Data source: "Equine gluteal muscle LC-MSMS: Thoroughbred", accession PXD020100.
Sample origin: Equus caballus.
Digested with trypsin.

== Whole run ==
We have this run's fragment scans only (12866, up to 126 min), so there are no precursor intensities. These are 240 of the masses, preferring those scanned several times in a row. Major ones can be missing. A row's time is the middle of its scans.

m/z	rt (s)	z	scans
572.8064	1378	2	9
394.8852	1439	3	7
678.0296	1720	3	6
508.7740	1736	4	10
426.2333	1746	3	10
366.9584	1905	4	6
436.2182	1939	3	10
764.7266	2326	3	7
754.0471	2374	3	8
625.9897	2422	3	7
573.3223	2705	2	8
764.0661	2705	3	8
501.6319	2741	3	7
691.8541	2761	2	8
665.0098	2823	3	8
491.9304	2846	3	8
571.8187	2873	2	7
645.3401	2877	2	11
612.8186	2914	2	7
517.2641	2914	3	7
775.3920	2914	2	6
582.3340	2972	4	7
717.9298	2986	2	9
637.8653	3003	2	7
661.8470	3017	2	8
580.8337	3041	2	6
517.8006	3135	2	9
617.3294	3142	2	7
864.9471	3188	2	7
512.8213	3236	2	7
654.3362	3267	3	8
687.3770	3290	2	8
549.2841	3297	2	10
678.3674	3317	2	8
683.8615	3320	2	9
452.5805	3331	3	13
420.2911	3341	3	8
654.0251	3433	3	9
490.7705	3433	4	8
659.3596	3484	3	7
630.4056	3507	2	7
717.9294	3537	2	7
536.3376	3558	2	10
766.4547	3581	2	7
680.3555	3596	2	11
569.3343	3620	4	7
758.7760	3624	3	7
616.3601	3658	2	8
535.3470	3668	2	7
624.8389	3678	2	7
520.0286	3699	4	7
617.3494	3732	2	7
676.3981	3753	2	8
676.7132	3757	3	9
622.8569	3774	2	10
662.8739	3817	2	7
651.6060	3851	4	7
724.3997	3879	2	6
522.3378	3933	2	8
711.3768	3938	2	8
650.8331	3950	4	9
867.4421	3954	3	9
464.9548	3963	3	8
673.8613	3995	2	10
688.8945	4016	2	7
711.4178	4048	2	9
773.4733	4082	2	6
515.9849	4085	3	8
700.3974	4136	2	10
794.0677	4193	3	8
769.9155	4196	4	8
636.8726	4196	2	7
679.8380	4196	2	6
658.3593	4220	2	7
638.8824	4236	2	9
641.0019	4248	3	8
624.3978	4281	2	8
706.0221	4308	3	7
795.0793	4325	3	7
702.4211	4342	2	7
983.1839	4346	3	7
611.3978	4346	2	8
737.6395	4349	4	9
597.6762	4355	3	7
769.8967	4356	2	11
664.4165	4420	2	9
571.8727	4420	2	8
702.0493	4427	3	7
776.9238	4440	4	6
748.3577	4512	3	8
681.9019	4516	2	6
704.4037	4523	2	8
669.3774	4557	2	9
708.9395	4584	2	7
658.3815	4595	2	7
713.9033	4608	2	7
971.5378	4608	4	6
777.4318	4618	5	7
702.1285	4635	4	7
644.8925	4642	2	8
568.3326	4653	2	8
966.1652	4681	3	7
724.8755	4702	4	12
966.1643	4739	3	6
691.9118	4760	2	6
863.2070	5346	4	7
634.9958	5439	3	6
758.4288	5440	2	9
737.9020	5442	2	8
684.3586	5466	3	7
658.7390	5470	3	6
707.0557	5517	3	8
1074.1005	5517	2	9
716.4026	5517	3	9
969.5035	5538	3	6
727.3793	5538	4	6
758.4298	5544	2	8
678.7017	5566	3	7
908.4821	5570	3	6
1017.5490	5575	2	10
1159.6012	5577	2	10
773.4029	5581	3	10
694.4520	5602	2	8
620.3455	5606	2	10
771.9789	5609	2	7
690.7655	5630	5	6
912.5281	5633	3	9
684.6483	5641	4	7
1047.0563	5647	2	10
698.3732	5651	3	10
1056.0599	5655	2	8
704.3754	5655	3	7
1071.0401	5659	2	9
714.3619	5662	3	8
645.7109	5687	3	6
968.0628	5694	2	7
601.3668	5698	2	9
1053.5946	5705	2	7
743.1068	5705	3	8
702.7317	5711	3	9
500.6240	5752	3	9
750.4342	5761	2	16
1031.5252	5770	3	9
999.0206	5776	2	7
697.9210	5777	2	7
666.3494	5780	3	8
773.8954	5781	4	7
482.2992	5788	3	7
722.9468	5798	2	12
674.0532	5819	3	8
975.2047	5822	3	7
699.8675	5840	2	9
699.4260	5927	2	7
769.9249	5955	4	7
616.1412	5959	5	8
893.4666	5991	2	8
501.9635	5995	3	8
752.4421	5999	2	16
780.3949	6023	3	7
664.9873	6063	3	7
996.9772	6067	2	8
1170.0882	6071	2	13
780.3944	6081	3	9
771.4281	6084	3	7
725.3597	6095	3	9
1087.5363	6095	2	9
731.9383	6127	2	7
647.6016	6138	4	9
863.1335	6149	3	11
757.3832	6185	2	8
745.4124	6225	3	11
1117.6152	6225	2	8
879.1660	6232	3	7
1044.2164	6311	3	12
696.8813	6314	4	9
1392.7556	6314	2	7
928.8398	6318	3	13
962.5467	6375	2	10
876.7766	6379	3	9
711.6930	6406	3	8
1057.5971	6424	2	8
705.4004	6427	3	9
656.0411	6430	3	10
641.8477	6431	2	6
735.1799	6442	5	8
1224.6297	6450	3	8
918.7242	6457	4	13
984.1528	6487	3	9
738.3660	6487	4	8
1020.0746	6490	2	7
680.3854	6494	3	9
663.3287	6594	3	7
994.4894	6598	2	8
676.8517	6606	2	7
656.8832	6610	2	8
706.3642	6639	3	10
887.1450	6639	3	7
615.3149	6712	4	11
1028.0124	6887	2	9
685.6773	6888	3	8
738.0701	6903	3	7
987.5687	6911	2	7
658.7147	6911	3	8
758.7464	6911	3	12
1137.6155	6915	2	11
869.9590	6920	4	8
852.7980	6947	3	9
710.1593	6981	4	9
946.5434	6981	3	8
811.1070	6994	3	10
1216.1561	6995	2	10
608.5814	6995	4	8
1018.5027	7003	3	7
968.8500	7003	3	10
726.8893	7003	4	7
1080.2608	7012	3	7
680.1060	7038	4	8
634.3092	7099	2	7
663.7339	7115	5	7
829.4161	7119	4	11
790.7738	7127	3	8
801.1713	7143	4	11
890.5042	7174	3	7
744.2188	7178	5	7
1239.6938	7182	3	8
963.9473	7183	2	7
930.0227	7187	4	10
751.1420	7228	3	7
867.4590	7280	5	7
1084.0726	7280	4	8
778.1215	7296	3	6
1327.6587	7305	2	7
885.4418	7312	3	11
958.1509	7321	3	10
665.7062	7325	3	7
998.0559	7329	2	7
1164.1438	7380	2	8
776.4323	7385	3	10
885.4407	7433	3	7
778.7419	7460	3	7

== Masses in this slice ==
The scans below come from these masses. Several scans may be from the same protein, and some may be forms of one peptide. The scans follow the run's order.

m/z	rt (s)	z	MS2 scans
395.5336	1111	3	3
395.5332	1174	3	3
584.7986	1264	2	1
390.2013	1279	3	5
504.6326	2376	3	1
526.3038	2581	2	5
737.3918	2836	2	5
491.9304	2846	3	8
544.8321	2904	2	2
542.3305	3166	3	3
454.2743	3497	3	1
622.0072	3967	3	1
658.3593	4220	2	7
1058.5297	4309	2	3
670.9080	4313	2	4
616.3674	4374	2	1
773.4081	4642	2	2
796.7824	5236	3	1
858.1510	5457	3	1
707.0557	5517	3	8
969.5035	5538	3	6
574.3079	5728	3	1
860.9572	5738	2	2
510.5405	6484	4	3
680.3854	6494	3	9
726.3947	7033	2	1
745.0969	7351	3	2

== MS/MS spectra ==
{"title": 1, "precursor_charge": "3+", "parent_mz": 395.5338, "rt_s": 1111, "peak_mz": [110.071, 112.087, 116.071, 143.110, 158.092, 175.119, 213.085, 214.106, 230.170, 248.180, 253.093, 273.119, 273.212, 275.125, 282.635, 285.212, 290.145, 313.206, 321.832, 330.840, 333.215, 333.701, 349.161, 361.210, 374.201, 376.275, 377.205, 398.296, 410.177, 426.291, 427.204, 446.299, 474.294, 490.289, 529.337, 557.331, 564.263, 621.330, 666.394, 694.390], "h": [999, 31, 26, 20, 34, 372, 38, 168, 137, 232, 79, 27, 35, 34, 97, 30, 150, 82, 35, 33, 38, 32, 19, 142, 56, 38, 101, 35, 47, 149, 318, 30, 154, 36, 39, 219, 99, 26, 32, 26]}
Peptide matches:
  (+229.16)-MLM(+15.99)HHDR: 70%
  (+229.16)-M(+15.99)LMHHDR: 25%
The peaks do not settle the modification site.
From: Alpha-1,4 glucan phosphorylase (PYGM, B9A9U9)
Ion assignments, taking the likeliest candidate:
mz,ion
110.07,imm(H)
175.12,y1+
427.20,y3+
557.33,b3-CH4SO+
214.11,y3++
474.29,b2+
290.15,y2+
361.21,b1+
230.17,whole tag
564.26,y4+
282.64,y4++
253.09,internal HD
374.20,precursor-CH4SO+++
410.18,y3-NH3+
333.22,a1+
275.13,internal HH
158.09,y1-NH3+
112.09,imm(R-NH3)
446.30,a2+
273.12,y2-NH3+
621.33,b3+
694.39,b4-CH4SO+

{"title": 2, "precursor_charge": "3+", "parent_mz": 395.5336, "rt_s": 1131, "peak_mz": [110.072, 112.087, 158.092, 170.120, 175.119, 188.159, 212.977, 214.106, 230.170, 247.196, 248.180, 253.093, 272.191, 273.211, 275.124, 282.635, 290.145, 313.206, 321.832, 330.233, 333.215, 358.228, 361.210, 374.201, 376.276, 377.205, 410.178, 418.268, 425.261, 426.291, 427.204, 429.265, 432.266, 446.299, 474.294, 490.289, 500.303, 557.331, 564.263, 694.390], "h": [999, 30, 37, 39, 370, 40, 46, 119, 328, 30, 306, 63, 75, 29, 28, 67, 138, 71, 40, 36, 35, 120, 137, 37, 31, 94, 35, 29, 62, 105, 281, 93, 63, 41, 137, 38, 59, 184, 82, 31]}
Peptide matches:
  (+229.16)-MLM(+15.99)HHDR: 80%
  (+229.16)-M(+15.99)LMHHDR: 15%
The peaks do not settle the modification site.
From: Alpha-1,4 glucan phosphorylase (PYGM, B9A9U9)
Ion assignments, taking the likeliest candidate:
mz,ion
110.07,imm(H)
175.12,y1+
230.17,whole tag
427.20,y3+
557.33,b3-CH4SO+
290.15,y2+
361.21,b1+
474.29,b2+
214.11,y3++
564.26,y4+
282.64,y4++
253.09,internal HD
446.30,a2+
158.09,y1-NH3+
374.20,precursor-CH4SO+++
410.18,y3-NH3+
333.22,a1+
694.39,b4-CH4SO+
112.09,imm(R-NH3)
275.12,internal HH

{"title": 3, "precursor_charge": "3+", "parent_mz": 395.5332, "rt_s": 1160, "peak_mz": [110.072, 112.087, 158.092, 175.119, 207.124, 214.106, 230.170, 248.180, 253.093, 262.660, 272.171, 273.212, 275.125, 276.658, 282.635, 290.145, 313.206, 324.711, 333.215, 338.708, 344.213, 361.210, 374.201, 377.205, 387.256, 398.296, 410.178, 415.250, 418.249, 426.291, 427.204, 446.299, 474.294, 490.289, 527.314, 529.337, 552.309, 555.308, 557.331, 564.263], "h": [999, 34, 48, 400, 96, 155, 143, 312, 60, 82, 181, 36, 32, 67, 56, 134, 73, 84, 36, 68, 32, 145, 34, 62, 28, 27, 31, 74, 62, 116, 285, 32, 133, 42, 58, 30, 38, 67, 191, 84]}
Peptide matches:
  (+229.16)-MLM(+15.99)HHDR: 75%
  (+229.16)-M(+15.99)LMHHDR: 20%
The peaks do not settle the modification site.
From: Alpha-1,4 glucan phosphorylase (PYGM, B9A9U9)
Ion assignments, taking the likeliest candidate:
mz,ion
110.07,imm(H)
175.12,y1+
427.20,y3+
557.33,b3-CH4SO+
214.11,y3++
361.21,b1+
230.17,whole tag
290.15,y2+
474.29,b2+
564.26,y4+
253.09,internal HD
282.64,y4++
158.09,y1-NH3+
333.22,a1+
374.20,precursor-CH4SO+++
112.09,imm(R-NH3)
275.13,internal HH
446.30,a2+
410.18,y3-NH3+

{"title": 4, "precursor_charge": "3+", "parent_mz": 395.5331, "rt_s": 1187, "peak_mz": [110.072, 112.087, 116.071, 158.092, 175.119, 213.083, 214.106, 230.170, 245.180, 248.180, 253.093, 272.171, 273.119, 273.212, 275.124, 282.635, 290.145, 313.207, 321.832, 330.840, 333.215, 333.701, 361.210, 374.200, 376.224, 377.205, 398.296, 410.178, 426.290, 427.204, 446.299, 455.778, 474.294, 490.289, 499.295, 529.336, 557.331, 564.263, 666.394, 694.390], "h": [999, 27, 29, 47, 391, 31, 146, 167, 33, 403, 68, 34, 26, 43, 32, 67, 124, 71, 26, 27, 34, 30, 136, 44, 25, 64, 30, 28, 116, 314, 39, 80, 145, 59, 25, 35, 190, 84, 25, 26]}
Peptide matches:
  (+229.16)-MLM(+15.99)HHDR: 75%
  (+229.16)-M(+15.99)LMHHDR: 20%
The peaks do not settle the modification site.
From: Alpha-1,4 glucan phosphorylase (PYGM, B9A9U9)
Ion assignments, taking the likeliest candidate:
mz,ion
110.07,imm(H)
175.12,y1+
427.20,y3+
557.33,b3-CH4SO+
230.17,whole tag
214.11,y3++
474.29,b2+
361.21,b1+
290.15,y2+
564.26,y4+
253.09,internal HD
282.64,y4++
158.09,y1-NH3+
374.20,precursor-CH4SO+++
446.30,a2+
333.22,a1+
275.12,internal HH
410.18,y3-NH3+
112.09,imm(R-NH3)
694.39,b4-CH4SO+
273.12,y2-NH3+

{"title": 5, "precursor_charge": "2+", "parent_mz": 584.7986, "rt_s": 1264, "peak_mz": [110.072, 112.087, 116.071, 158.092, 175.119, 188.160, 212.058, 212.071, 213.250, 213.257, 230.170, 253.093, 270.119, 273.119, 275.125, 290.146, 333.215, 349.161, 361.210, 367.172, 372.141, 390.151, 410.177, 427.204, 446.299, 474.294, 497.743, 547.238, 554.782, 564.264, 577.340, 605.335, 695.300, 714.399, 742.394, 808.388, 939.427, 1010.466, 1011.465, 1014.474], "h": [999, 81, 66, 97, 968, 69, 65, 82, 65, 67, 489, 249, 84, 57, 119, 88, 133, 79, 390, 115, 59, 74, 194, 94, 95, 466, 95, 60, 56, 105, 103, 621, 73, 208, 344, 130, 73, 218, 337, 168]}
Peptide matches:
  (+229.16)-MLMHHDR: 99%
From: Alpha-1,4 glucan phosphorylase (PYGM, B9A9U9)
Ion assignments:
mz,ion
110.07,imm(H)
175.12,y1+
605.34,b3+
230.17,whole tag
474.29,b2+
361.21,b1+
742.39,b4+
253.09,internal HD
714.40,a4+
410.18,y3-NH3+
333.22,a1+
808.39,y6+
275.13,internal HH
564.26,y4+
577.34,a3+
158.09,y1-NH3+
497.74,b6++
446.30,a2+
427.20,y3+
290.15,y2+
112.09,imm(R-NH3)
390.15,internal HHD
695.30,y5+
547.24,y4-NH3+
273.12,y2-NH3+

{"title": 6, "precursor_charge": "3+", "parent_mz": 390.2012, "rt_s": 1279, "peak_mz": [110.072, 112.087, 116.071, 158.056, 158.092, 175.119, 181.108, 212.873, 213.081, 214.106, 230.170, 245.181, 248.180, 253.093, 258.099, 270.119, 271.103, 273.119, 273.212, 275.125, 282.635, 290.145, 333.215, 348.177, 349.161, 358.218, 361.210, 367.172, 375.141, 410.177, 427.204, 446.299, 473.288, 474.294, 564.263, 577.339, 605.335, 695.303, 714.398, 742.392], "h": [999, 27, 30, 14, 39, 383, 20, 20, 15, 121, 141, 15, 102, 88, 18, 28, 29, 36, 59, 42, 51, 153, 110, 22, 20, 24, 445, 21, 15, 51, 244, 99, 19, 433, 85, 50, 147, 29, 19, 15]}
The same neutral mass as scan 5, at another charge and at about the same time. Shared peaks include that scan's b2+, b3+, b4+, y1+, y2+, y3+, y4+ and y5+.
Peptide matches:
  (+229.16)-MLMHHDR: 99%
From: Alpha-1,4 glucan phosphorylase (PYGM, B9A9U9)
Ion assignments:
mz,ion
110.07,imm(H)
361.21,b1+
474.29,b2+
175.12,y1+
427.20,y3+
290.15,y2+
605.34,b3+
230.17,whole tag
214.11,y3++
333.22,a1+
446.30,a2+
253.09,internal HD
564.26,y4+
282.64,y4++
410.18,y3-NH3+
577.34,a3+
275.13,internal HH
158.09,y1-NH3+
273.12,y2-NH3+
695.30,y5+
112.09,imm(R-NH3)
714.40,a4+
742.39,b4+

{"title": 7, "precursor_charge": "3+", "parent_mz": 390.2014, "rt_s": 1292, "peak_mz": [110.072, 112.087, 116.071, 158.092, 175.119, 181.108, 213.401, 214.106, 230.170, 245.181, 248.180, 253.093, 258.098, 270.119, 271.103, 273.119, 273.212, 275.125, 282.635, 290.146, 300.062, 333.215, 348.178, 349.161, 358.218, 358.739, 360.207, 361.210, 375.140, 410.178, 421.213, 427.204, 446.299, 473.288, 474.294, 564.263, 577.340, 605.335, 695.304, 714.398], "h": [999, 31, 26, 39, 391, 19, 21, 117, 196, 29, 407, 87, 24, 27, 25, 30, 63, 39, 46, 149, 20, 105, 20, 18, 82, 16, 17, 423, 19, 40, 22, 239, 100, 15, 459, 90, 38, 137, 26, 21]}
The same neutral mass as scan 5, at another charge and at about the same time. Shared peaks include scan 5's b1+, b2+, b3+, y1+, y2+, y3+, y4+ and y5+.
Peptide matches:
  (+229.16)-MLMHHDR: 99%
From: Alpha-1,4 glucan phosphorylase (PYGM, B9A9U9)
Ion assignments:
mz,ion
110.07,imm(H)
474.29,b2+
361.21,b1+
175.12,y1+
427.20,y3+
230.17,whole tag
290.15,y2+
605.34,b3+
214.11,y3++
333.22,a1+
446.30,a2+
564.26,y4+
253.09,internal HD
282.64,y4++
410.18,y3-NH3+
158.09,y1-NH3+
275.13,internal HH
577.34,a3+
112.09,imm(R-NH3)
273.12,y2-NH3+
695.30,y5+

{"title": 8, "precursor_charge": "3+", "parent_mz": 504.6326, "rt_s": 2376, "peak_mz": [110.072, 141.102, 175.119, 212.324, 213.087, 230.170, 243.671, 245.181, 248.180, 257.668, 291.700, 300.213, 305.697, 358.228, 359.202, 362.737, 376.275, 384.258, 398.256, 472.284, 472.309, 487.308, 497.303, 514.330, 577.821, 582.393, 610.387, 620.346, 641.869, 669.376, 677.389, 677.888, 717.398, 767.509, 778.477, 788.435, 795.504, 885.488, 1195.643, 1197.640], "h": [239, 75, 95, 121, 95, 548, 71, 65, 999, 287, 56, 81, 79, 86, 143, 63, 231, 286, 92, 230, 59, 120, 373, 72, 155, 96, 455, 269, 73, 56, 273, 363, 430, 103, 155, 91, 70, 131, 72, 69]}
Peptide matches:
  (+229.16)-QRLPAPDEK(+229.16): 99%
From: Alpha-1,4 glucan phosphorylase (PYGM, B9A9U9)
Ion assignments:
mz,ion
230.17,whole tag
610.39,b3-NH3+
717.40,y4+
497.30,b2-NH3+
257.67,b2++
620.35,y3+
376.28,y1+
778.48,b5-NH3+
359.20,y4++
885.49,y6+
487.31,y2-H2O+
767.51,a5+
213.09,internal PD
398.26,b5++
788.44,y5+
358.23,b1+
305.70,b3-NH3++
514.33,b2+
795.50,b5+
362.74,b4++

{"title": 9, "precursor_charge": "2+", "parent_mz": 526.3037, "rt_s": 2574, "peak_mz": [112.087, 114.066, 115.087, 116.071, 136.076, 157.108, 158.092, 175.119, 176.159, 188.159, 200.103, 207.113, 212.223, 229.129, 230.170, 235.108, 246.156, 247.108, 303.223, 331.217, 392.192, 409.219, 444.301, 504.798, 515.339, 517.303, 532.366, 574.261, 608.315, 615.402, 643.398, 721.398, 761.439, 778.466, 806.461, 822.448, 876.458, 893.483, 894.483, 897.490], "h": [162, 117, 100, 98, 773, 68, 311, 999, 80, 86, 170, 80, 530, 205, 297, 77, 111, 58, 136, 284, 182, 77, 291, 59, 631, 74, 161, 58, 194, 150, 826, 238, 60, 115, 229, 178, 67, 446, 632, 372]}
Peptide matches:
  (+229.16)-TIAQYAR: 99%
From: Alpha-1,4 glucan phosphorylase (PYGM, B9A9U9)
Ion assignments:
mz,ion
175.12,y1+
643.40,b4+
136.08,imm(Y)
515.34,b3+
158.09,y1-NH3+
230.17,whole tag
444.30,b2+
331.22,b1+
721.40,y6+
806.46,b5+
229.13,y2-NH3+
608.32,y5+
392.19,y3-NH3+
200.10,internal AQ
112.09,imm(R-NH3)
615.40,a4+
303.22,a1+
778.47,a5+
246.16,y2+
207.11,internal YA-CO
235.11,internal YA
409.22,y3+
517.30,precursor-H2O++
157.11,y1-H2O+

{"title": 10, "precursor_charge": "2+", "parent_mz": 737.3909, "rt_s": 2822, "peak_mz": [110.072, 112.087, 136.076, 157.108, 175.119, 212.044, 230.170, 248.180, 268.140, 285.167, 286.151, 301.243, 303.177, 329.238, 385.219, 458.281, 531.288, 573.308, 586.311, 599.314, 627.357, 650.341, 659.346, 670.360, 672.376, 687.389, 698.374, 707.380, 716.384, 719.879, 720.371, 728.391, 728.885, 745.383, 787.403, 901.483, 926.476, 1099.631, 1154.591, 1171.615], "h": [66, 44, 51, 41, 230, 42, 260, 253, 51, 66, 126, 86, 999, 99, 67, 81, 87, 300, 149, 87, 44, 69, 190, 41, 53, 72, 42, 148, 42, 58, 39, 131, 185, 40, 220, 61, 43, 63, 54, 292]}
Peptide matches:
  (+229.16)-VEDVDRLDQR: 99%
From: Alpha-1,4 glucan phosphorylase (PYGM, B9A9U9)
Ion assignments:
mz,ion
303.18,y2+
573.31,b3+
1171.62,b8+
230.17,whole tag
175.12,y1+
787.40,b5+
728.89,precursor-NH3++
586.31,b8++
728.39,precursor-H2O++
286.15,y2-NH3+
329.24,b1+
531.29,y4+
301.24,a1+
458.28,b2+
687.39,y5+
650.34,b9++
385.22,internal DRL
285.17,y2-H2O+
901.48,y7+
1154.59,b8-NH3+
672.38,b4+
112.09,imm(R-NH3)
926.48,b6-NH3+
157.11,y1-H2O+
670.36,y5-NH3+

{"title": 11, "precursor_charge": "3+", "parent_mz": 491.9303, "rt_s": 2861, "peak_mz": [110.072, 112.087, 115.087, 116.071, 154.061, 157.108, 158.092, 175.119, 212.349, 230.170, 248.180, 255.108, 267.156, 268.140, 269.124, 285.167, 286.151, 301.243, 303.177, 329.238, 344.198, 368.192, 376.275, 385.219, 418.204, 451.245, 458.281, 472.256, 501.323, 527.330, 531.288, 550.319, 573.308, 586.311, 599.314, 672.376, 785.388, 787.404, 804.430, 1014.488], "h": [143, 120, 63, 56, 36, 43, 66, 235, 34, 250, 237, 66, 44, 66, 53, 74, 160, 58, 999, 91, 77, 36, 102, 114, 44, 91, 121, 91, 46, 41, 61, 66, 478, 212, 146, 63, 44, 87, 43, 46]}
The same neutral mass as scan 10, in a different charge state. The peaks in common include scan 10's b2+, b3+, b4+, b5+, b8++, y1+, y2+ and y4+.
Peptide matches:
  (+229.16)-VEDVDRLDQR: 99%
From: Alpha-1,4 glucan phosphorylase (PYGM, B9A9U9)
Ion assignments:
mz,ion
303.18,y2+
573.31,b3+
230.17,whole tag
175.12,y1+
586.31,b8++
286.15,y2-NH3+
458.28,b2+
112.09,imm(R-NH3)
385.22,internal DRL
329.24,b1+
472.26,b6++
451.25,y7++
787.40,b5+
344.20,y5++
285.17,y2-H2O+
158.09,y1-NH3+
672.38,b4+
531.29,y4+
301.24,a1+
785.39,y6-NH3+
418.20,y3+
157.11,y1-H2O+

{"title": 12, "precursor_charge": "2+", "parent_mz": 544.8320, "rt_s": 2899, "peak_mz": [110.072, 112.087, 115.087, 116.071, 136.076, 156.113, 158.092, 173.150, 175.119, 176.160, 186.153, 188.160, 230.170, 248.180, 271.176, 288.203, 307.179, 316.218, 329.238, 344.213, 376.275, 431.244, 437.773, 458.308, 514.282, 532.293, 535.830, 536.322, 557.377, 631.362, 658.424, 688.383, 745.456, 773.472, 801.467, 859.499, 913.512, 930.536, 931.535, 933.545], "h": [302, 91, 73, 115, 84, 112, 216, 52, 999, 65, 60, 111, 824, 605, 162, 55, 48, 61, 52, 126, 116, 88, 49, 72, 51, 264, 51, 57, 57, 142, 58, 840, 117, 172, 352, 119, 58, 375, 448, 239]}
Peptide matches:
  (+229.16)-NSTVGLIR: 99%
From: Enoyl-CoA hydratase, mitochondrial (ECHS1, A0A9L0TSX4)
Ion assignments:
mz,ion
175.12,y1+
688.38,b5+
230.17,whole tag
801.47,b6+
532.29,b3+
158.09,y1-NH3+
773.47,a6+
271.18,y2-NH3+
631.36,b4+
344.21,b1+
745.46,y7+
112.09,imm(R-NH3)
431.24,b2+
458.31,y4+
316.22,a1+
658.42,y6+
536.32,precursor-NH3++
557.38,y5+
288.20,y2+
535.83,precursor-H2O++
514.28,b3-H2O+

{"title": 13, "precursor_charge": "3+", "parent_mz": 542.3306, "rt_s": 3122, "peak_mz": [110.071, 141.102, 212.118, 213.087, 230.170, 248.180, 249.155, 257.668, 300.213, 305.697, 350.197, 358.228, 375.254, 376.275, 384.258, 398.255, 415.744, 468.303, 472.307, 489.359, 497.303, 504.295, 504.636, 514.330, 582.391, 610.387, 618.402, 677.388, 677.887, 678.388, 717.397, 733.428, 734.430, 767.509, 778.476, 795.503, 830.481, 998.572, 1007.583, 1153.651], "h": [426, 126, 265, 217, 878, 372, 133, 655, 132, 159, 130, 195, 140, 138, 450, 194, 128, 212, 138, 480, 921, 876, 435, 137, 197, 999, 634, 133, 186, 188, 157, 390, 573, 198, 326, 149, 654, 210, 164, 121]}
Relative to scan 8, the neutral mass is about 113.09 Da heavier. Recurring here: scan 8's b1+, b2+, b2++, b5+ and b5++. Moved by the same mass, divided by the ion's charge: scan 8's y1+ to 489.36 (y2+ here), y3+ to 733.43 (y4+ here), y4+ to 830.48 (y5+ here), y4++ to 415.74 (y5++ here), y6+ to 998.57 (y7+ here).
Peptide matches:
  (+229.16)-QRLPAPDEK(+229.16)I: 99%
From: Alpha-1,4 glucan phosphorylase (PYGM, B9A9U9)
Ion assignments:
mz,ion
610.39,b3-NH3+
497.30,b2-NH3+
230.17,whole tag
504.30,b7++
257.67,b2++
830.48,y5+
618.40,y3+
489.36,y2+
733.43,y4+
778.48,b5-NH3+
213.09,internal PD
998.57,y7+
767.51,a5+
358.23,b1+
398.26,b5++
1007.58,b7+
305.70,b3-NH3++
795.50,b5+
514.33,b2+
249.16,b2-NH3++
415.74,y5++

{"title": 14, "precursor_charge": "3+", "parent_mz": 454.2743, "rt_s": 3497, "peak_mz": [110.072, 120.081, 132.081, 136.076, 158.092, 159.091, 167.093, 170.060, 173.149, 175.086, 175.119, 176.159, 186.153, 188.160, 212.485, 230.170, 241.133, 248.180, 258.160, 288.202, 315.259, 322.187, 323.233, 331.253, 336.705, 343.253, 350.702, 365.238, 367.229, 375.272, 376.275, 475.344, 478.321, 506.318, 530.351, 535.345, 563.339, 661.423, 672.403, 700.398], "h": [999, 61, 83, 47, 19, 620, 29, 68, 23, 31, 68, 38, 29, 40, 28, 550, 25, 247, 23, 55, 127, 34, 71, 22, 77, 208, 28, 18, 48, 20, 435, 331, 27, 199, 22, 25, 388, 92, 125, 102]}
Peptide matches:
  (+229.16)-IYGHWVK(+229.16): 99%
From: phosphorylase kinase (PHKG1, F6U196)
Ion assignments:
mz,ion
110.07,imm(H)
159.09,imm(W)
230.17,whole tag
376.28,y1+
563.34,b3+
475.34,y2+
343.25,b1+
506.32,b2+
315.26,a1+
672.40,a4+
700.40,b4+
661.42,y3+
136.08,imm(Y)
350.70,b4++
478.32,a2+
535.35,a3+

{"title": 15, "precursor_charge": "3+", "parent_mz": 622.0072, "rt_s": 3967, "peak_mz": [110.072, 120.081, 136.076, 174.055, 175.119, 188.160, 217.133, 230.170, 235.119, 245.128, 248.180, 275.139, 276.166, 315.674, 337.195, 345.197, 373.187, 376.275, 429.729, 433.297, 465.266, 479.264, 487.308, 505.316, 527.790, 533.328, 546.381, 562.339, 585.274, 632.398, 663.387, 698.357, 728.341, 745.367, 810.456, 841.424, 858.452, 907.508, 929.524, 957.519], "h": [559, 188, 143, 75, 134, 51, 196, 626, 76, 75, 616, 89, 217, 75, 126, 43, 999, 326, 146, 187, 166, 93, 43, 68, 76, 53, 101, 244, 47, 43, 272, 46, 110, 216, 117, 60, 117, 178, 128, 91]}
Peptide matches:
  (+229.16)-ERDDLVPFTGEK(+229.16): 99%
From: Tropomodulin 4 (TMOD4, F6ZCV2)
Ion assignments:
mz,ion
373.19,b4++
230.17,whole tag
376.28,y1+
663.39,y4+
562.34,y3+
745.37,b4+
217.13,internal PF-CO
120.08,imm(F)
907.51,y6+
429.73,b5++
929.52,a6+
858.45,b5+
810.46,y5+
728.34,b4-NH3+
479.26,b6++
957.52,b6+
527.79,b7++
245.13,internal PF
315.67,b3++
505.32,y2+
841.42,b5-NH3+
487.31,y2-H2O+

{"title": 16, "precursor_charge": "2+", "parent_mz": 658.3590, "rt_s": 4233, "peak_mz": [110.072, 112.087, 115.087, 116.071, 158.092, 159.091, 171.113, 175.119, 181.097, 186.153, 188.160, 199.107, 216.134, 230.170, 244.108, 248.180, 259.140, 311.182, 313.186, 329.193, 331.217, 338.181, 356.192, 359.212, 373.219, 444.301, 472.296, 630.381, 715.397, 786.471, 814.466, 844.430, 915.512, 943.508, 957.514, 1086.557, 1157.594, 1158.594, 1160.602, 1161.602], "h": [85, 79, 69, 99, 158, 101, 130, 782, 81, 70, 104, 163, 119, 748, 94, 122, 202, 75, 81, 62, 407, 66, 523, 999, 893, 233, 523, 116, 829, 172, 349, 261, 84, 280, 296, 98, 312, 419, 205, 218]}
Peptide matches:
  (+229.16)-EIWGVEPTR: 99%
From: Alpha-1,4 glucan phosphorylase (PYGM, B9A9U9)
Ion assignments:
mz,ion
359.21,b1+
373.22,y3+
715.40,b4+
175.12,y1+
230.17,whole tag
356.19,y3-NH3+
472.30,b2+
331.22,a1+
814.47,b5+
957.51,y8+
943.51,b6+
844.43,y7+
444.30,a2+
259.14,y2-NH3+
786.47,a5+
199.11,internal PT
158.09,y1-NH3+
171.11,internal PT-CO
630.38,a3+
159.09,imm(W)
244.11,internal WG
915.51,a6+
181.10,internal PT-H2O
112.09,imm(R-NH3)

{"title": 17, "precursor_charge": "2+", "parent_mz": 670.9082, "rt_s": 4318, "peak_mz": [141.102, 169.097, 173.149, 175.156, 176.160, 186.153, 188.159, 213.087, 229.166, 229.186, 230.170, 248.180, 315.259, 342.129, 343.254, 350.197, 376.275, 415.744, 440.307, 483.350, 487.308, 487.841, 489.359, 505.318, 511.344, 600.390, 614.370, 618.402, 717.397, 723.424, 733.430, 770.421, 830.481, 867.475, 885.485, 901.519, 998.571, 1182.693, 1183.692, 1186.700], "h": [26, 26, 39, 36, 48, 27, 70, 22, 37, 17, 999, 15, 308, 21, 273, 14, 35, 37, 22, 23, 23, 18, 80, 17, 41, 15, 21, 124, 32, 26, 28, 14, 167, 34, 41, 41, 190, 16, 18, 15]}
Against scan 13, this peptide measures about 284.17 Da lighter. Recurring here: that scan's y2+, y3+, y4+, y5+, y5++ and y7+. Shifted by that mass: scan 13's b5+ to 511.34 (b3+ here), b7+ to 723.42 (b5+ here).
Peptide matches:
  (+229.16)-LPAPDEK(+229.16)I: 99%
From: Alpha-1,4 glucan phosphorylase (PYGM, B9A9U9)
Ion assignments:
mz,ion
230.17,whole tag
315.26,a1+
343.25,b1+
998.57,y7+
830.48,y5+
618.40,y3+
489.36,y2+
901.52,y6+
511.34,b3+
415.74,y5++
867.48,internal PAPDEK(+229.16)
733.43,y4+
169.10,internal PA
141.10,internal PA-CO
723.42,b5+
483.35,a3+
487.31,internal EK(+229.16)
213.09,internal PD
440.31,b2+
342.13,internal PDE
600.39,y3-H2O+

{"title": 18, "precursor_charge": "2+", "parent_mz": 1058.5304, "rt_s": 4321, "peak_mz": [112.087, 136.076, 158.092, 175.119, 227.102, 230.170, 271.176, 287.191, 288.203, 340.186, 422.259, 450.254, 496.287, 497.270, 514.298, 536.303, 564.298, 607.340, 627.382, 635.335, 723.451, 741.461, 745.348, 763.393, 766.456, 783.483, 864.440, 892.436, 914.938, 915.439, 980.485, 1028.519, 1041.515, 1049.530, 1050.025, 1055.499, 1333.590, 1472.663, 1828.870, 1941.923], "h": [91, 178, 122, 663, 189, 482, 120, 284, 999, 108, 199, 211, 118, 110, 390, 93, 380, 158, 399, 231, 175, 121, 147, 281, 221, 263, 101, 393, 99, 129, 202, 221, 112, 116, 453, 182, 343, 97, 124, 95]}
Peptide matches:
  (+229.16)-GYNAQEYYDRIPELR: 99%
From: Alpha-1,4 glucan phosphorylase (PYGM, B9A9U9)
Ion assignments:
mz,ion
288.20,y2+
175.12,y1+
230.17,whole tag
1050.03,precursor-NH3++
627.38,y5+
892.44,b6+
514.30,y4+
564.30,b3+
1333.59,b9+
287.19,b1+
763.39,b5+
783.48,y6+
635.34,b4+
766.46,y6-NH3+
450.25,b2+
422.26,a2+
227.10,internal PE
1055.50,b7+
136.08,imm(Y)
607.34,a4+
745.35,b10++
915.44,y14++
1828.87,b13+
158.09,y1-NH3+
271.18,y2-NH3+
496.29,y4-H2O+
1049.53,precursor-H2O++
497.27,y4-NH3+
340.19,internal IPE
864.44,a6+
914.94,b13++
1472.66,b10-NH3+
536.30,a3+
112.09,imm(R-NH3)

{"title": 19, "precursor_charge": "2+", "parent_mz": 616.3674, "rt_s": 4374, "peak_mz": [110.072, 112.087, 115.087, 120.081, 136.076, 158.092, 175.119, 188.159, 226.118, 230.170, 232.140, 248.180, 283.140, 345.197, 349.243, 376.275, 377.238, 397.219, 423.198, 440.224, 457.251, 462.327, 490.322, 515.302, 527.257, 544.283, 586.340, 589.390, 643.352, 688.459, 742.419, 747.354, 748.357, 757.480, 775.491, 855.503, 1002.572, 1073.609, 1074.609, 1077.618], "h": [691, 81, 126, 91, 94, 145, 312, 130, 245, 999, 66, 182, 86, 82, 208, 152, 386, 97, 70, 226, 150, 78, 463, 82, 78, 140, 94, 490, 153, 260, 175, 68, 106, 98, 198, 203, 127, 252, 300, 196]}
Peptide matches:
  (+229.16)-FLVVSPQGR: 99%
From: phosphorylase kinase (PHKG1, F6U196)
Ion assignments:
mz,ion
230.17,whole tag
589.39,b3+
490.32,b2+
377.24,b1+
175.12,y1+
688.46,b4+
226.12,internal PQ
440.22,y4-NH3+
349.24,a1+
855.50,y8+
775.49,b5+
742.42,y7+
643.35,y6+
457.25,y4+
158.09,y1-NH3+
544.28,y5+
757.48,b5-H2O+
120.08,imm(F)
283.14,internal PQG
112.09,imm(R-NH3)
527.26,y5-NH3+
462.33,a2+
232.14,y2+

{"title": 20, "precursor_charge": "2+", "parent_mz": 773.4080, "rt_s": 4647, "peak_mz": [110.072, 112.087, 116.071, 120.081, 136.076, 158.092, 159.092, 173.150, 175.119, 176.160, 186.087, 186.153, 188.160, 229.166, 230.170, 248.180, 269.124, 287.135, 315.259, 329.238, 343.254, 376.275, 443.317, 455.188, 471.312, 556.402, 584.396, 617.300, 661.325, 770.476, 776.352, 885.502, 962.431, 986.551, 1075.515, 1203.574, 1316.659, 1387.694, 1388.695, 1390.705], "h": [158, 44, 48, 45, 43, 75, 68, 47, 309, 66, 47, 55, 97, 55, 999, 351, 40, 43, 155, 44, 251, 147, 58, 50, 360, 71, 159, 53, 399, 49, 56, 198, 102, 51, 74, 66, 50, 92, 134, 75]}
Peptide matches:
  (+229.16)-LQIWDTAGQER: 95%
From: small monomeric GTPase (RAB1B, A0A9L0SHZ8)
Ion assignments:
mz,ion
230.17,whole tag
661.33,y6+
471.31,b2+
175.12,y1+
343.25,b1+
885.50,b5+
584.40,b3+
315.26,a1+
962.43,y8+
158.09,y1-NH3+
1075.52,y9+
556.40,a3+
159.09,imm(W)
1203.57,y10+
443.32,a2+
776.35,y7+
986.55,b6+
770.48,b4+
186.09,internal GQ
112.09,imm(R-NH3)
287.14,y2-NH3+

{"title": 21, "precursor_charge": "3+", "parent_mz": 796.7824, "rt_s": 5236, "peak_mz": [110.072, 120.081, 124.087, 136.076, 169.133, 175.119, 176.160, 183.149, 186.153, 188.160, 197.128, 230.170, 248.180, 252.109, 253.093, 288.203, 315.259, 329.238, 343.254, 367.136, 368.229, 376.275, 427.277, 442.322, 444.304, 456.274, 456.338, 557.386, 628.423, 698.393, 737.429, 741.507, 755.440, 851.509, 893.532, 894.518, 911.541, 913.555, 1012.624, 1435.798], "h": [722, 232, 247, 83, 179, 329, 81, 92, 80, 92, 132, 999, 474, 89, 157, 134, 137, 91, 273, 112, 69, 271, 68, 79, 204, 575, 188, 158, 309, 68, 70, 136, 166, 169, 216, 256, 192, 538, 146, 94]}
Peptide matches:
  (+229.16)-LITAIGDVVNHDPVVGDRLR: 99%
From: Alpha-1,4 glucan phosphorylase (PYGM, B9A9U9)
Ion assignments:
mz,ion
230.17,whole tag
110.07,imm(H)
456.27,y8++
913.56,b7+
175.12,y1+
628.42,b4+
343.25,b1+
894.52,y8-NH3+
893.53,y8-H2O+
444.30,y3+
911.54,y8+
456.34,b2+
169.13,internal PV-CO
557.39,b3+
253.09,internal HD
1012.62,b8+
315.26,a1+
741.51,b5+
288.20,y2+
197.13,internal PV
367.14,internal NHD
252.11,internal NH
427.28,y3-NH3+
698.39,y6-NH3+

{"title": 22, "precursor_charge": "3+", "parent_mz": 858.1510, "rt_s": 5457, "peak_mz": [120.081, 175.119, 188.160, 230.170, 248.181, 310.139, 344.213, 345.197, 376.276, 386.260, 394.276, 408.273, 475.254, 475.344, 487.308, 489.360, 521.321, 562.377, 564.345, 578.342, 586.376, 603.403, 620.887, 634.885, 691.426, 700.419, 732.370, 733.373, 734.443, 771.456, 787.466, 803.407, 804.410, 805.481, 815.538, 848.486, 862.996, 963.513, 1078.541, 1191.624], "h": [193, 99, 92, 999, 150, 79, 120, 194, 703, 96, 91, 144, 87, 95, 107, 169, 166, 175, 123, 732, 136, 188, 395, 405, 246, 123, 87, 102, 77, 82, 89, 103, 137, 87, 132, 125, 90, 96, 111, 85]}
Peptide matches:
  (+229.16)-DLK(+229.16)PENILLDDNMNIK(+229.16): 99%
From: phosphorylase kinase (PHKG1, F6U196)
Ion assignments:
mz,ion
230.17,whole tag
578.34,b6++
376.28,y1+
634.89,b7++
691.43,b8++
345.20,b1+
603.40,y3+
489.36,y2+
521.32,b5++
408.27,b3++
586.38,y3-NH3+
815.54,b3+
848.49,y5+
1078.54,y7+
963.51,y6+
863.00,b11++
805.48,b10++
1191.62,y8+
734.44,y4+

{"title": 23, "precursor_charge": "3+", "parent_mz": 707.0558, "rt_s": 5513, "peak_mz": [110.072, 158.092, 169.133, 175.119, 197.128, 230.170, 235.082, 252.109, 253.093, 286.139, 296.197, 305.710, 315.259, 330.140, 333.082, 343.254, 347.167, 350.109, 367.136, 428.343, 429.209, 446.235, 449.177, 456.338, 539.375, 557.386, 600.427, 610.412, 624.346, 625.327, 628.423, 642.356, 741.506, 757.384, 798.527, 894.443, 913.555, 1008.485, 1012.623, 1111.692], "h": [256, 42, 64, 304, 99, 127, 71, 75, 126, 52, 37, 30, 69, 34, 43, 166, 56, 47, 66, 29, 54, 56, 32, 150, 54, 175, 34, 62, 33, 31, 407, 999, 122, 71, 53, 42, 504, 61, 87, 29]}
Against scan 21, the neutral mass is about 269.18 Da lighter. Recurring here: scan 21's b1+, b2+, b3+, b4+, b5+, b7+, b8+ and y1+. Shifted by that mass: that scan's y8+ to 642.36 (y6+ here).
Peptide matches:
  (+229.16)-LITAIGDVVNHDPVVGDR: 99%
From: Alpha-1,4 glucan phosphorylase (PYGM, B9A9U9)
Ion assignments:
mz,ion
642.36,y6+
913.56,b7+
628.42,b4+
175.12,y1+
110.07,imm(H)
557.39,b3+
343.25,b1+
456.34,b2+
230.17,whole tag
253.09,internal HD
741.51,b5+
197.13,internal PV
1012.62,b8+
252.11,internal NH
757.38,y7+
315.26,a1+
367.14,internal NHD
169.13,internal PV-CO
610.41,b4-H2O+
1008.49,y9+
347.17,y3+
446.24,y4+
429.21,y4-NH3+
539.38,b3-H2O+
798.53,b6+
286.14,internal IGD
158.09,y1-NH3+
894.44,y8+
296.20,internal PVV
330.14,y3-NH3+
600.43,a4+
624.35,y6-H2O+
625.33,y6-NH3+
1111.69,b9+
428.34,a2+

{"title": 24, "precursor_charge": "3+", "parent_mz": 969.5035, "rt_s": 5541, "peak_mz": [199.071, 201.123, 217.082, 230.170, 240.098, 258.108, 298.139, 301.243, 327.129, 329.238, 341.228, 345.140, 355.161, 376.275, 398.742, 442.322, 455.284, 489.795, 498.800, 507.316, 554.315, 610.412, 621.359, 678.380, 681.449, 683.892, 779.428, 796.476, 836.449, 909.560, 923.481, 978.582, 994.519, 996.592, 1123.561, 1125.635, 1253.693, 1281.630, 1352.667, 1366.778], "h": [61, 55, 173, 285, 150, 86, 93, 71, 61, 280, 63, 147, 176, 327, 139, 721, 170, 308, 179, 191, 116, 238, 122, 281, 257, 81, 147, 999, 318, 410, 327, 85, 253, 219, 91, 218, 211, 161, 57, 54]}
Peptide matches:
  (+229.16)-VIPAADLSEQISTAGTEASGTGNMK(+229.16): 99%
From: Alpha-1,4 glucan phosphorylase (PYGM, B9A9U9)
Ion assignments:
mz,ion
796.48,b6+
442.32,b2+
909.56,b7+
376.28,y1+
923.48,y7+
836.45,y6+
230.17,whole tag
678.38,y4+
329.24,b1+
681.45,b5+
994.52,y8+
610.41,b4+
996.59,b8+
1125.64,b9+
1253.69,b10+
507.32,y2+
355.16,internal PAAD
217.08,internal SE
1281.63,y11+
240.10,internal EQ-H2O
345.14,internal SEQ
779.43,y5+
621.36,y3+
1123.56,y9+
258.11,internal EQ
978.58,b8-H2O+
301.24,a1+
327.13,internal SEQ-H2O
199.07,internal SE-H2O
1352.67,y12+
201.12,internal LS
1366.78,b11+

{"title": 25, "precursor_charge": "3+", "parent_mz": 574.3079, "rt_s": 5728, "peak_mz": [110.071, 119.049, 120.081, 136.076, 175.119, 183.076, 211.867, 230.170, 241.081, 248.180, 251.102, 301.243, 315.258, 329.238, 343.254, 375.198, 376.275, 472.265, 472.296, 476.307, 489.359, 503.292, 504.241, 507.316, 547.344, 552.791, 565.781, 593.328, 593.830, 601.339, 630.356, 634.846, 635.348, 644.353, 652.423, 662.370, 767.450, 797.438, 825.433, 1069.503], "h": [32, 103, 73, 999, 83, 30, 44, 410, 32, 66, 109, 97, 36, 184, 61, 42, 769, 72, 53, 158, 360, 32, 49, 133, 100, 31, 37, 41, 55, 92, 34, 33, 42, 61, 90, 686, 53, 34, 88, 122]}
Peptide matches:
  (+229.16)-VFADYEDYIK(+229.16): 99%
From: Alpha-1,4 glucan phosphorylase (PYGM, B9A9U9)
Ion assignments:
mz,ion
136.08,imm(Y)
376.28,y1+
662.37,b4+
230.17,whole tag
489.36,y2+
329.24,b1+
476.31,b2+
1069.50,b7+
547.34,b3+
301.24,a1+
652.42,y3+
825.43,b5+
120.08,imm(F)
644.35,b4-H2O+
767.45,y4+
797.44,a5+

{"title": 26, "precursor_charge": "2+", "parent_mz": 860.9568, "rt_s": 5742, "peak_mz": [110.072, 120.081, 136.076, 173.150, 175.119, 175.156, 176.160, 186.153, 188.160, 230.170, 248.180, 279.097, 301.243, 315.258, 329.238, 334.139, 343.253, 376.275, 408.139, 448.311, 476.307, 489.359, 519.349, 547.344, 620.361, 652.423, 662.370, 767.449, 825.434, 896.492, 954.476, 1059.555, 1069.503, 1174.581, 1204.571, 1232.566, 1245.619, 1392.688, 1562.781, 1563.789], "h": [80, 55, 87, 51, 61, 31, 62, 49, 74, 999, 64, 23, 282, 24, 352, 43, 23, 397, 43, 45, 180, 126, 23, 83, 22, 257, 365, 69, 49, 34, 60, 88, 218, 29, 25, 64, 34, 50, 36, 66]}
The same neutral mass as scan 25, at another charge and at about the same time. Recurring here: that scan's b3+, b4+, b5+, b7+, y1+, y2+, y3+ and y4+.
Peptide matches:
  (+229.16)-VFADYEDYIK(+229.16): 99%
From: Alpha-1,4 glucan phosphorylase (PYGM, B9A9U9)
Ion assignments:
mz,ion
230.17,whole tag
376.28,y1+
662.37,b4+
329.24,b1+
301.24,a1+
652.42,y3+
1069.50,b7+
476.31,b2+
489.36,y2+
1059.56,y6+
136.08,imm(Y)
547.34,b3+
767.45,y4+
1232.57,b8+
954.48,b6+
120.08,imm(F)
1392.69,y9+
825.43,b5+
448.31,a2+
334.14,internal FAD
408.14,internal DYE
896.49,y5+
1245.62,y8+
1174.58,y7+
1204.57,a8+
519.35,a3+
279.10,internal DY

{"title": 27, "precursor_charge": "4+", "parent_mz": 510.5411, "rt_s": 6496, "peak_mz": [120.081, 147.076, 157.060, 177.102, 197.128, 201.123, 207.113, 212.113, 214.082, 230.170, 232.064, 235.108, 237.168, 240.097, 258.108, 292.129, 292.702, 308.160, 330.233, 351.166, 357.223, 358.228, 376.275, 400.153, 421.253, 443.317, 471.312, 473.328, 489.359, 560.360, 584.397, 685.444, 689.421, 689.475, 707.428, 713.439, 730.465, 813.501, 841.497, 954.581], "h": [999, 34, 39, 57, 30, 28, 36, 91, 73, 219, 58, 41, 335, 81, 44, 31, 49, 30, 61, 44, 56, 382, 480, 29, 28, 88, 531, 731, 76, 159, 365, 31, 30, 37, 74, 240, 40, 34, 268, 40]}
Peptide matches:
  (+229.16)-QIIEQLSSGFFSPK(+229.16): 99%
From: Alpha-1,4 glucan phosphorylase (PYGM, B9A9U9)
Ion assignments:
mz,ion
120.08,imm(F)
473.33,y2+
471.31,b2+
376.28,y1+
358.23,b1+
584.40,b3+
237.17,y2++
841.50,b5+
713.44,b4+
230.17,whole tag
560.36,y3+
443.32,a2+
240.10,internal EQ-H2O
707.43,y4+
330.23,a1+
258.11,internal EQ
235.11,internal FS
954.58,b6+
207.11,internal FS-CO
813.50,a5+
292.13,internal SGF
685.44,a4+
689.42,y4-H2O+
201.12,internal LS

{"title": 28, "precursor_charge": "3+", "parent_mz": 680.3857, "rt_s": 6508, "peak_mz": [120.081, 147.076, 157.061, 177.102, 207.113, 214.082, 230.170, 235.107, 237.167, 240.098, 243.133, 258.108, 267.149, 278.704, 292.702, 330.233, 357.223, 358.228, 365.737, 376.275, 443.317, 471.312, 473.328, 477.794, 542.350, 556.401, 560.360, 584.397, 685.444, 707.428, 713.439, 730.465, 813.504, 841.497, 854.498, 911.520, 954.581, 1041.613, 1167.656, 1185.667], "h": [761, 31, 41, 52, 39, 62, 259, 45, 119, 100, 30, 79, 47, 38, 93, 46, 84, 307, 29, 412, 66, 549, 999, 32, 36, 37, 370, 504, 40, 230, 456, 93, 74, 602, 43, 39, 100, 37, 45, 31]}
The same neutral mass as scan 27, in a different charge state and at about the same time. The peaks in common include scan 27's b4+, b5+, b6+, y1+, y2+, y2++, y3+ and y4+.
Peptide matches:
  (+229.16)-QIIEQLSSGFFSPK(+229.16): 99%
From: Alpha-1,4 glucan phosphorylase (PYGM, B9A9U9)
Ion assignments:
mz,ion
473.33,y2+
120.08,imm(F)
841.50,b5+
471.31,b2+
584.40,b3+
713.44,b4+
376.28,y1+
560.36,y3+
358.23,b1+
230.17,whole tag
707.43,y4+
237.17,y2++
954.58,b6+
240.10,internal EQ-H2O
258.11,internal EQ
813.50,a5+
443.32,a2+
330.23,a1+
235.11,internal FS
1167.66,b9-H2O+
854.50,y5+
685.44,a4+
911.52,y6+
207.11,internal FS-CO
1041.61,b7+
556.40,a3+
542.35,y3-H2O+
1185.67,b9+
243.13,internal IE

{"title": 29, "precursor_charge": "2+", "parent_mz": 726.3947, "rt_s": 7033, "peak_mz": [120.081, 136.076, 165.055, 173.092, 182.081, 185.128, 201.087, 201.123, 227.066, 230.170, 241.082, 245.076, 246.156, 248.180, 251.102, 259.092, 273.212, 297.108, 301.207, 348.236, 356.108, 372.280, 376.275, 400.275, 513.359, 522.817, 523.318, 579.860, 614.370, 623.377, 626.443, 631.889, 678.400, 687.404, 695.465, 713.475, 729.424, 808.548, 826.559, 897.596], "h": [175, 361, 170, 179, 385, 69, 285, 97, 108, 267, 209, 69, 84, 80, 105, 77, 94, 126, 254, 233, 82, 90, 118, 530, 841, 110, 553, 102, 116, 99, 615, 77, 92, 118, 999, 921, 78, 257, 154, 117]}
Peptide matches:
  (+229.16)-AVLLSLAEEDY: 99%
From: phosphorylase kinase (PHKG1, F6U196)
Ion assignments:
mz,ion
695.47,b5-H2O+
713.48,b5+
513.36,b3+
626.44,b4+
400.28,b2+
182.08,y1+
136.08,imm(Y)
201.09,internal AE
230.17,whole tag
808.55,b6-H2O+
301.21,b1+
241.08,internal EE-H2O
173.09,internal AE-CO
826.56,b6+
297.11,y2+
897.60,b7+
227.07,internal ED-H2O
201.12,internal LS
273.21,a1+
372.28,a2+
259.09,internal EE
185.13,internal LA
245.08,internal ED

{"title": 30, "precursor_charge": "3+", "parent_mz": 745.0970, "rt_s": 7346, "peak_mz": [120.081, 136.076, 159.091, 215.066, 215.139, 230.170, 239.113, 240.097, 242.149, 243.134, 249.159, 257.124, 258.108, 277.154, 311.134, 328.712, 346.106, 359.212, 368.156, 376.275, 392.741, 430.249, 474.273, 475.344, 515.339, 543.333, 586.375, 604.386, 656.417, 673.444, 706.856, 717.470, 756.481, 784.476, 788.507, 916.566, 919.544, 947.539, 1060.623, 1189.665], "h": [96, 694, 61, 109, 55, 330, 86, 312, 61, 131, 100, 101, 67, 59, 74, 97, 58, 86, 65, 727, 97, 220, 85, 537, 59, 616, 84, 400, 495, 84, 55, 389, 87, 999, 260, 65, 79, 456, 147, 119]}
Peptide matches:
  (+229.16)-EALLQYLEQQALEVK(+229.16): 99%
From: Tropomodulin 4 (TMOD4, F6ZCV2)
Ion assignments:
mz,ion
784.48,b5+
376.28,y1+
136.08,imm(Y)
543.33,b3+
475.34,y2+
656.42,b4+
947.54,b6+
604.39,y3+
717.47,y4+
230.17,whole tag
240.10,internal EQ-H2O
788.51,y5+
430.25,b2+
1060.62,b7+
243.13,internal LE
1189.67,b8+
257.12,internal QQ
249.16,internal YL-CO
756.48,a5+
359.21,b1+
586.38,y3-H2O+
919.54,a6+
258.11,internal EQ
916.57,y6+
242.15,internal LQ
277.15,internal YL
515.34,a3+
215.14,internal LE-CO

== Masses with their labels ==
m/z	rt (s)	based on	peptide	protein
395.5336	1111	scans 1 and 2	(+229.16)-MLM(+15.99)HHDR (site uncertain)	PYGM
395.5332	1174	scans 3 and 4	(+229.16)-MLM(+15.99)HHDR (site uncertain)	PYGM
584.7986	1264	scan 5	(+229.16)-MLMHHDR	PYGM
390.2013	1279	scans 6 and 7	(+229.16)-MLMHHDR	PYGM
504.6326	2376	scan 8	(+229.16)-QRLPAPDEK(+229.16)	PYGM
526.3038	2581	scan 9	(+229.16)-TIAQYAR	PYGM
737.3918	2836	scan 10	(+229.16)-VEDVDRLDQR	PYGM
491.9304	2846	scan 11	(+229.16)-VEDVDRLDQR	PYGM
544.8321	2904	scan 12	(+229.16)-NSTVGLIR	ECHS1
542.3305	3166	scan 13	(+229.16)-QRLPAPDEK(+229.16)I	PYGM
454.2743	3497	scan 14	(+229.16)-IYGHWVK(+229.16)	PHKG1
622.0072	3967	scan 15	(+229.16)-ERDDLVPFTGEK(+229.16)	TMOD4
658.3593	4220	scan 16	(+229.16)-EIWGVEPTR	PYGM
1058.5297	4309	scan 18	(+229.16)-GYNAQEYYDRIPELR	PYGM
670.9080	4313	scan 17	(+229.16)-LPAPDEK(+229.16)I	PYGM
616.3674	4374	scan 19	(+229.16)-FLVVSPQGR	PHKG1
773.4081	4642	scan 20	(+229.16)-LQIWDTAGQER	RAB1B
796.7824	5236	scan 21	(+229.16)-LITAIGDVVNHDPVVGDRLR	PYGM
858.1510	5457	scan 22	(+229.16)-DLK(+229.16)PENILLDDNMNIK(+229.16)	PHKG1
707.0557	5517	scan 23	(+229.16)-LITAIGDVVNHDPVVGDR	PYGM
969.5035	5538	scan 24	(+229.16)-VIPAADLSEQISTAGTEASGTGNMK(+229.16)	PYGM
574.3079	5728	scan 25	(+229.16)-VFADYEDYIK(+229.16)	PYGM
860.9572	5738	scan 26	(+229.16)-VFADYEDYIK(+229.16)	PYGM
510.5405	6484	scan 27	(+229.16)-QIIEQLSSGFFSPK(+229.16)	PYGM
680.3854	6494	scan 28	(+229.16)-QIIEQLSSGFFSPK(+229.16)	PYGM
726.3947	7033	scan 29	(+229.16)-AVLLSLAEEDY	PHKG1
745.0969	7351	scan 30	(+229.16)-EALLQYLEQQALEVK(+229.16)	TMOD4

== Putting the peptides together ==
- Scans 1, 2, 3, 4, 5, 6, 7, 8, 9, 10, 11, 13, 16, 17, 18, 21, 23, 24, 25, 26, 27 and 28: 13 peptides of Alpha-1,4 glucan phosphorylase (PYGM, B9A9U9). These scans cover residues 623-642, 657-681, 716-754, 765-771, 774-783 and 817-842 of its 842 residues.
- Scans 14, 19, 22 and 29: 4 peptides of phosphorylase kinase (PHKG1, F6U196). These scans cover residues 90-105, 208-216, 294-300 and 317-327 of its 327 residues.
- Scans 15 and 30: 2 peptides of Tropomodulin 4 (TMOD4, F6ZCV2). These scans cover residues 66-92 of its 345 residues.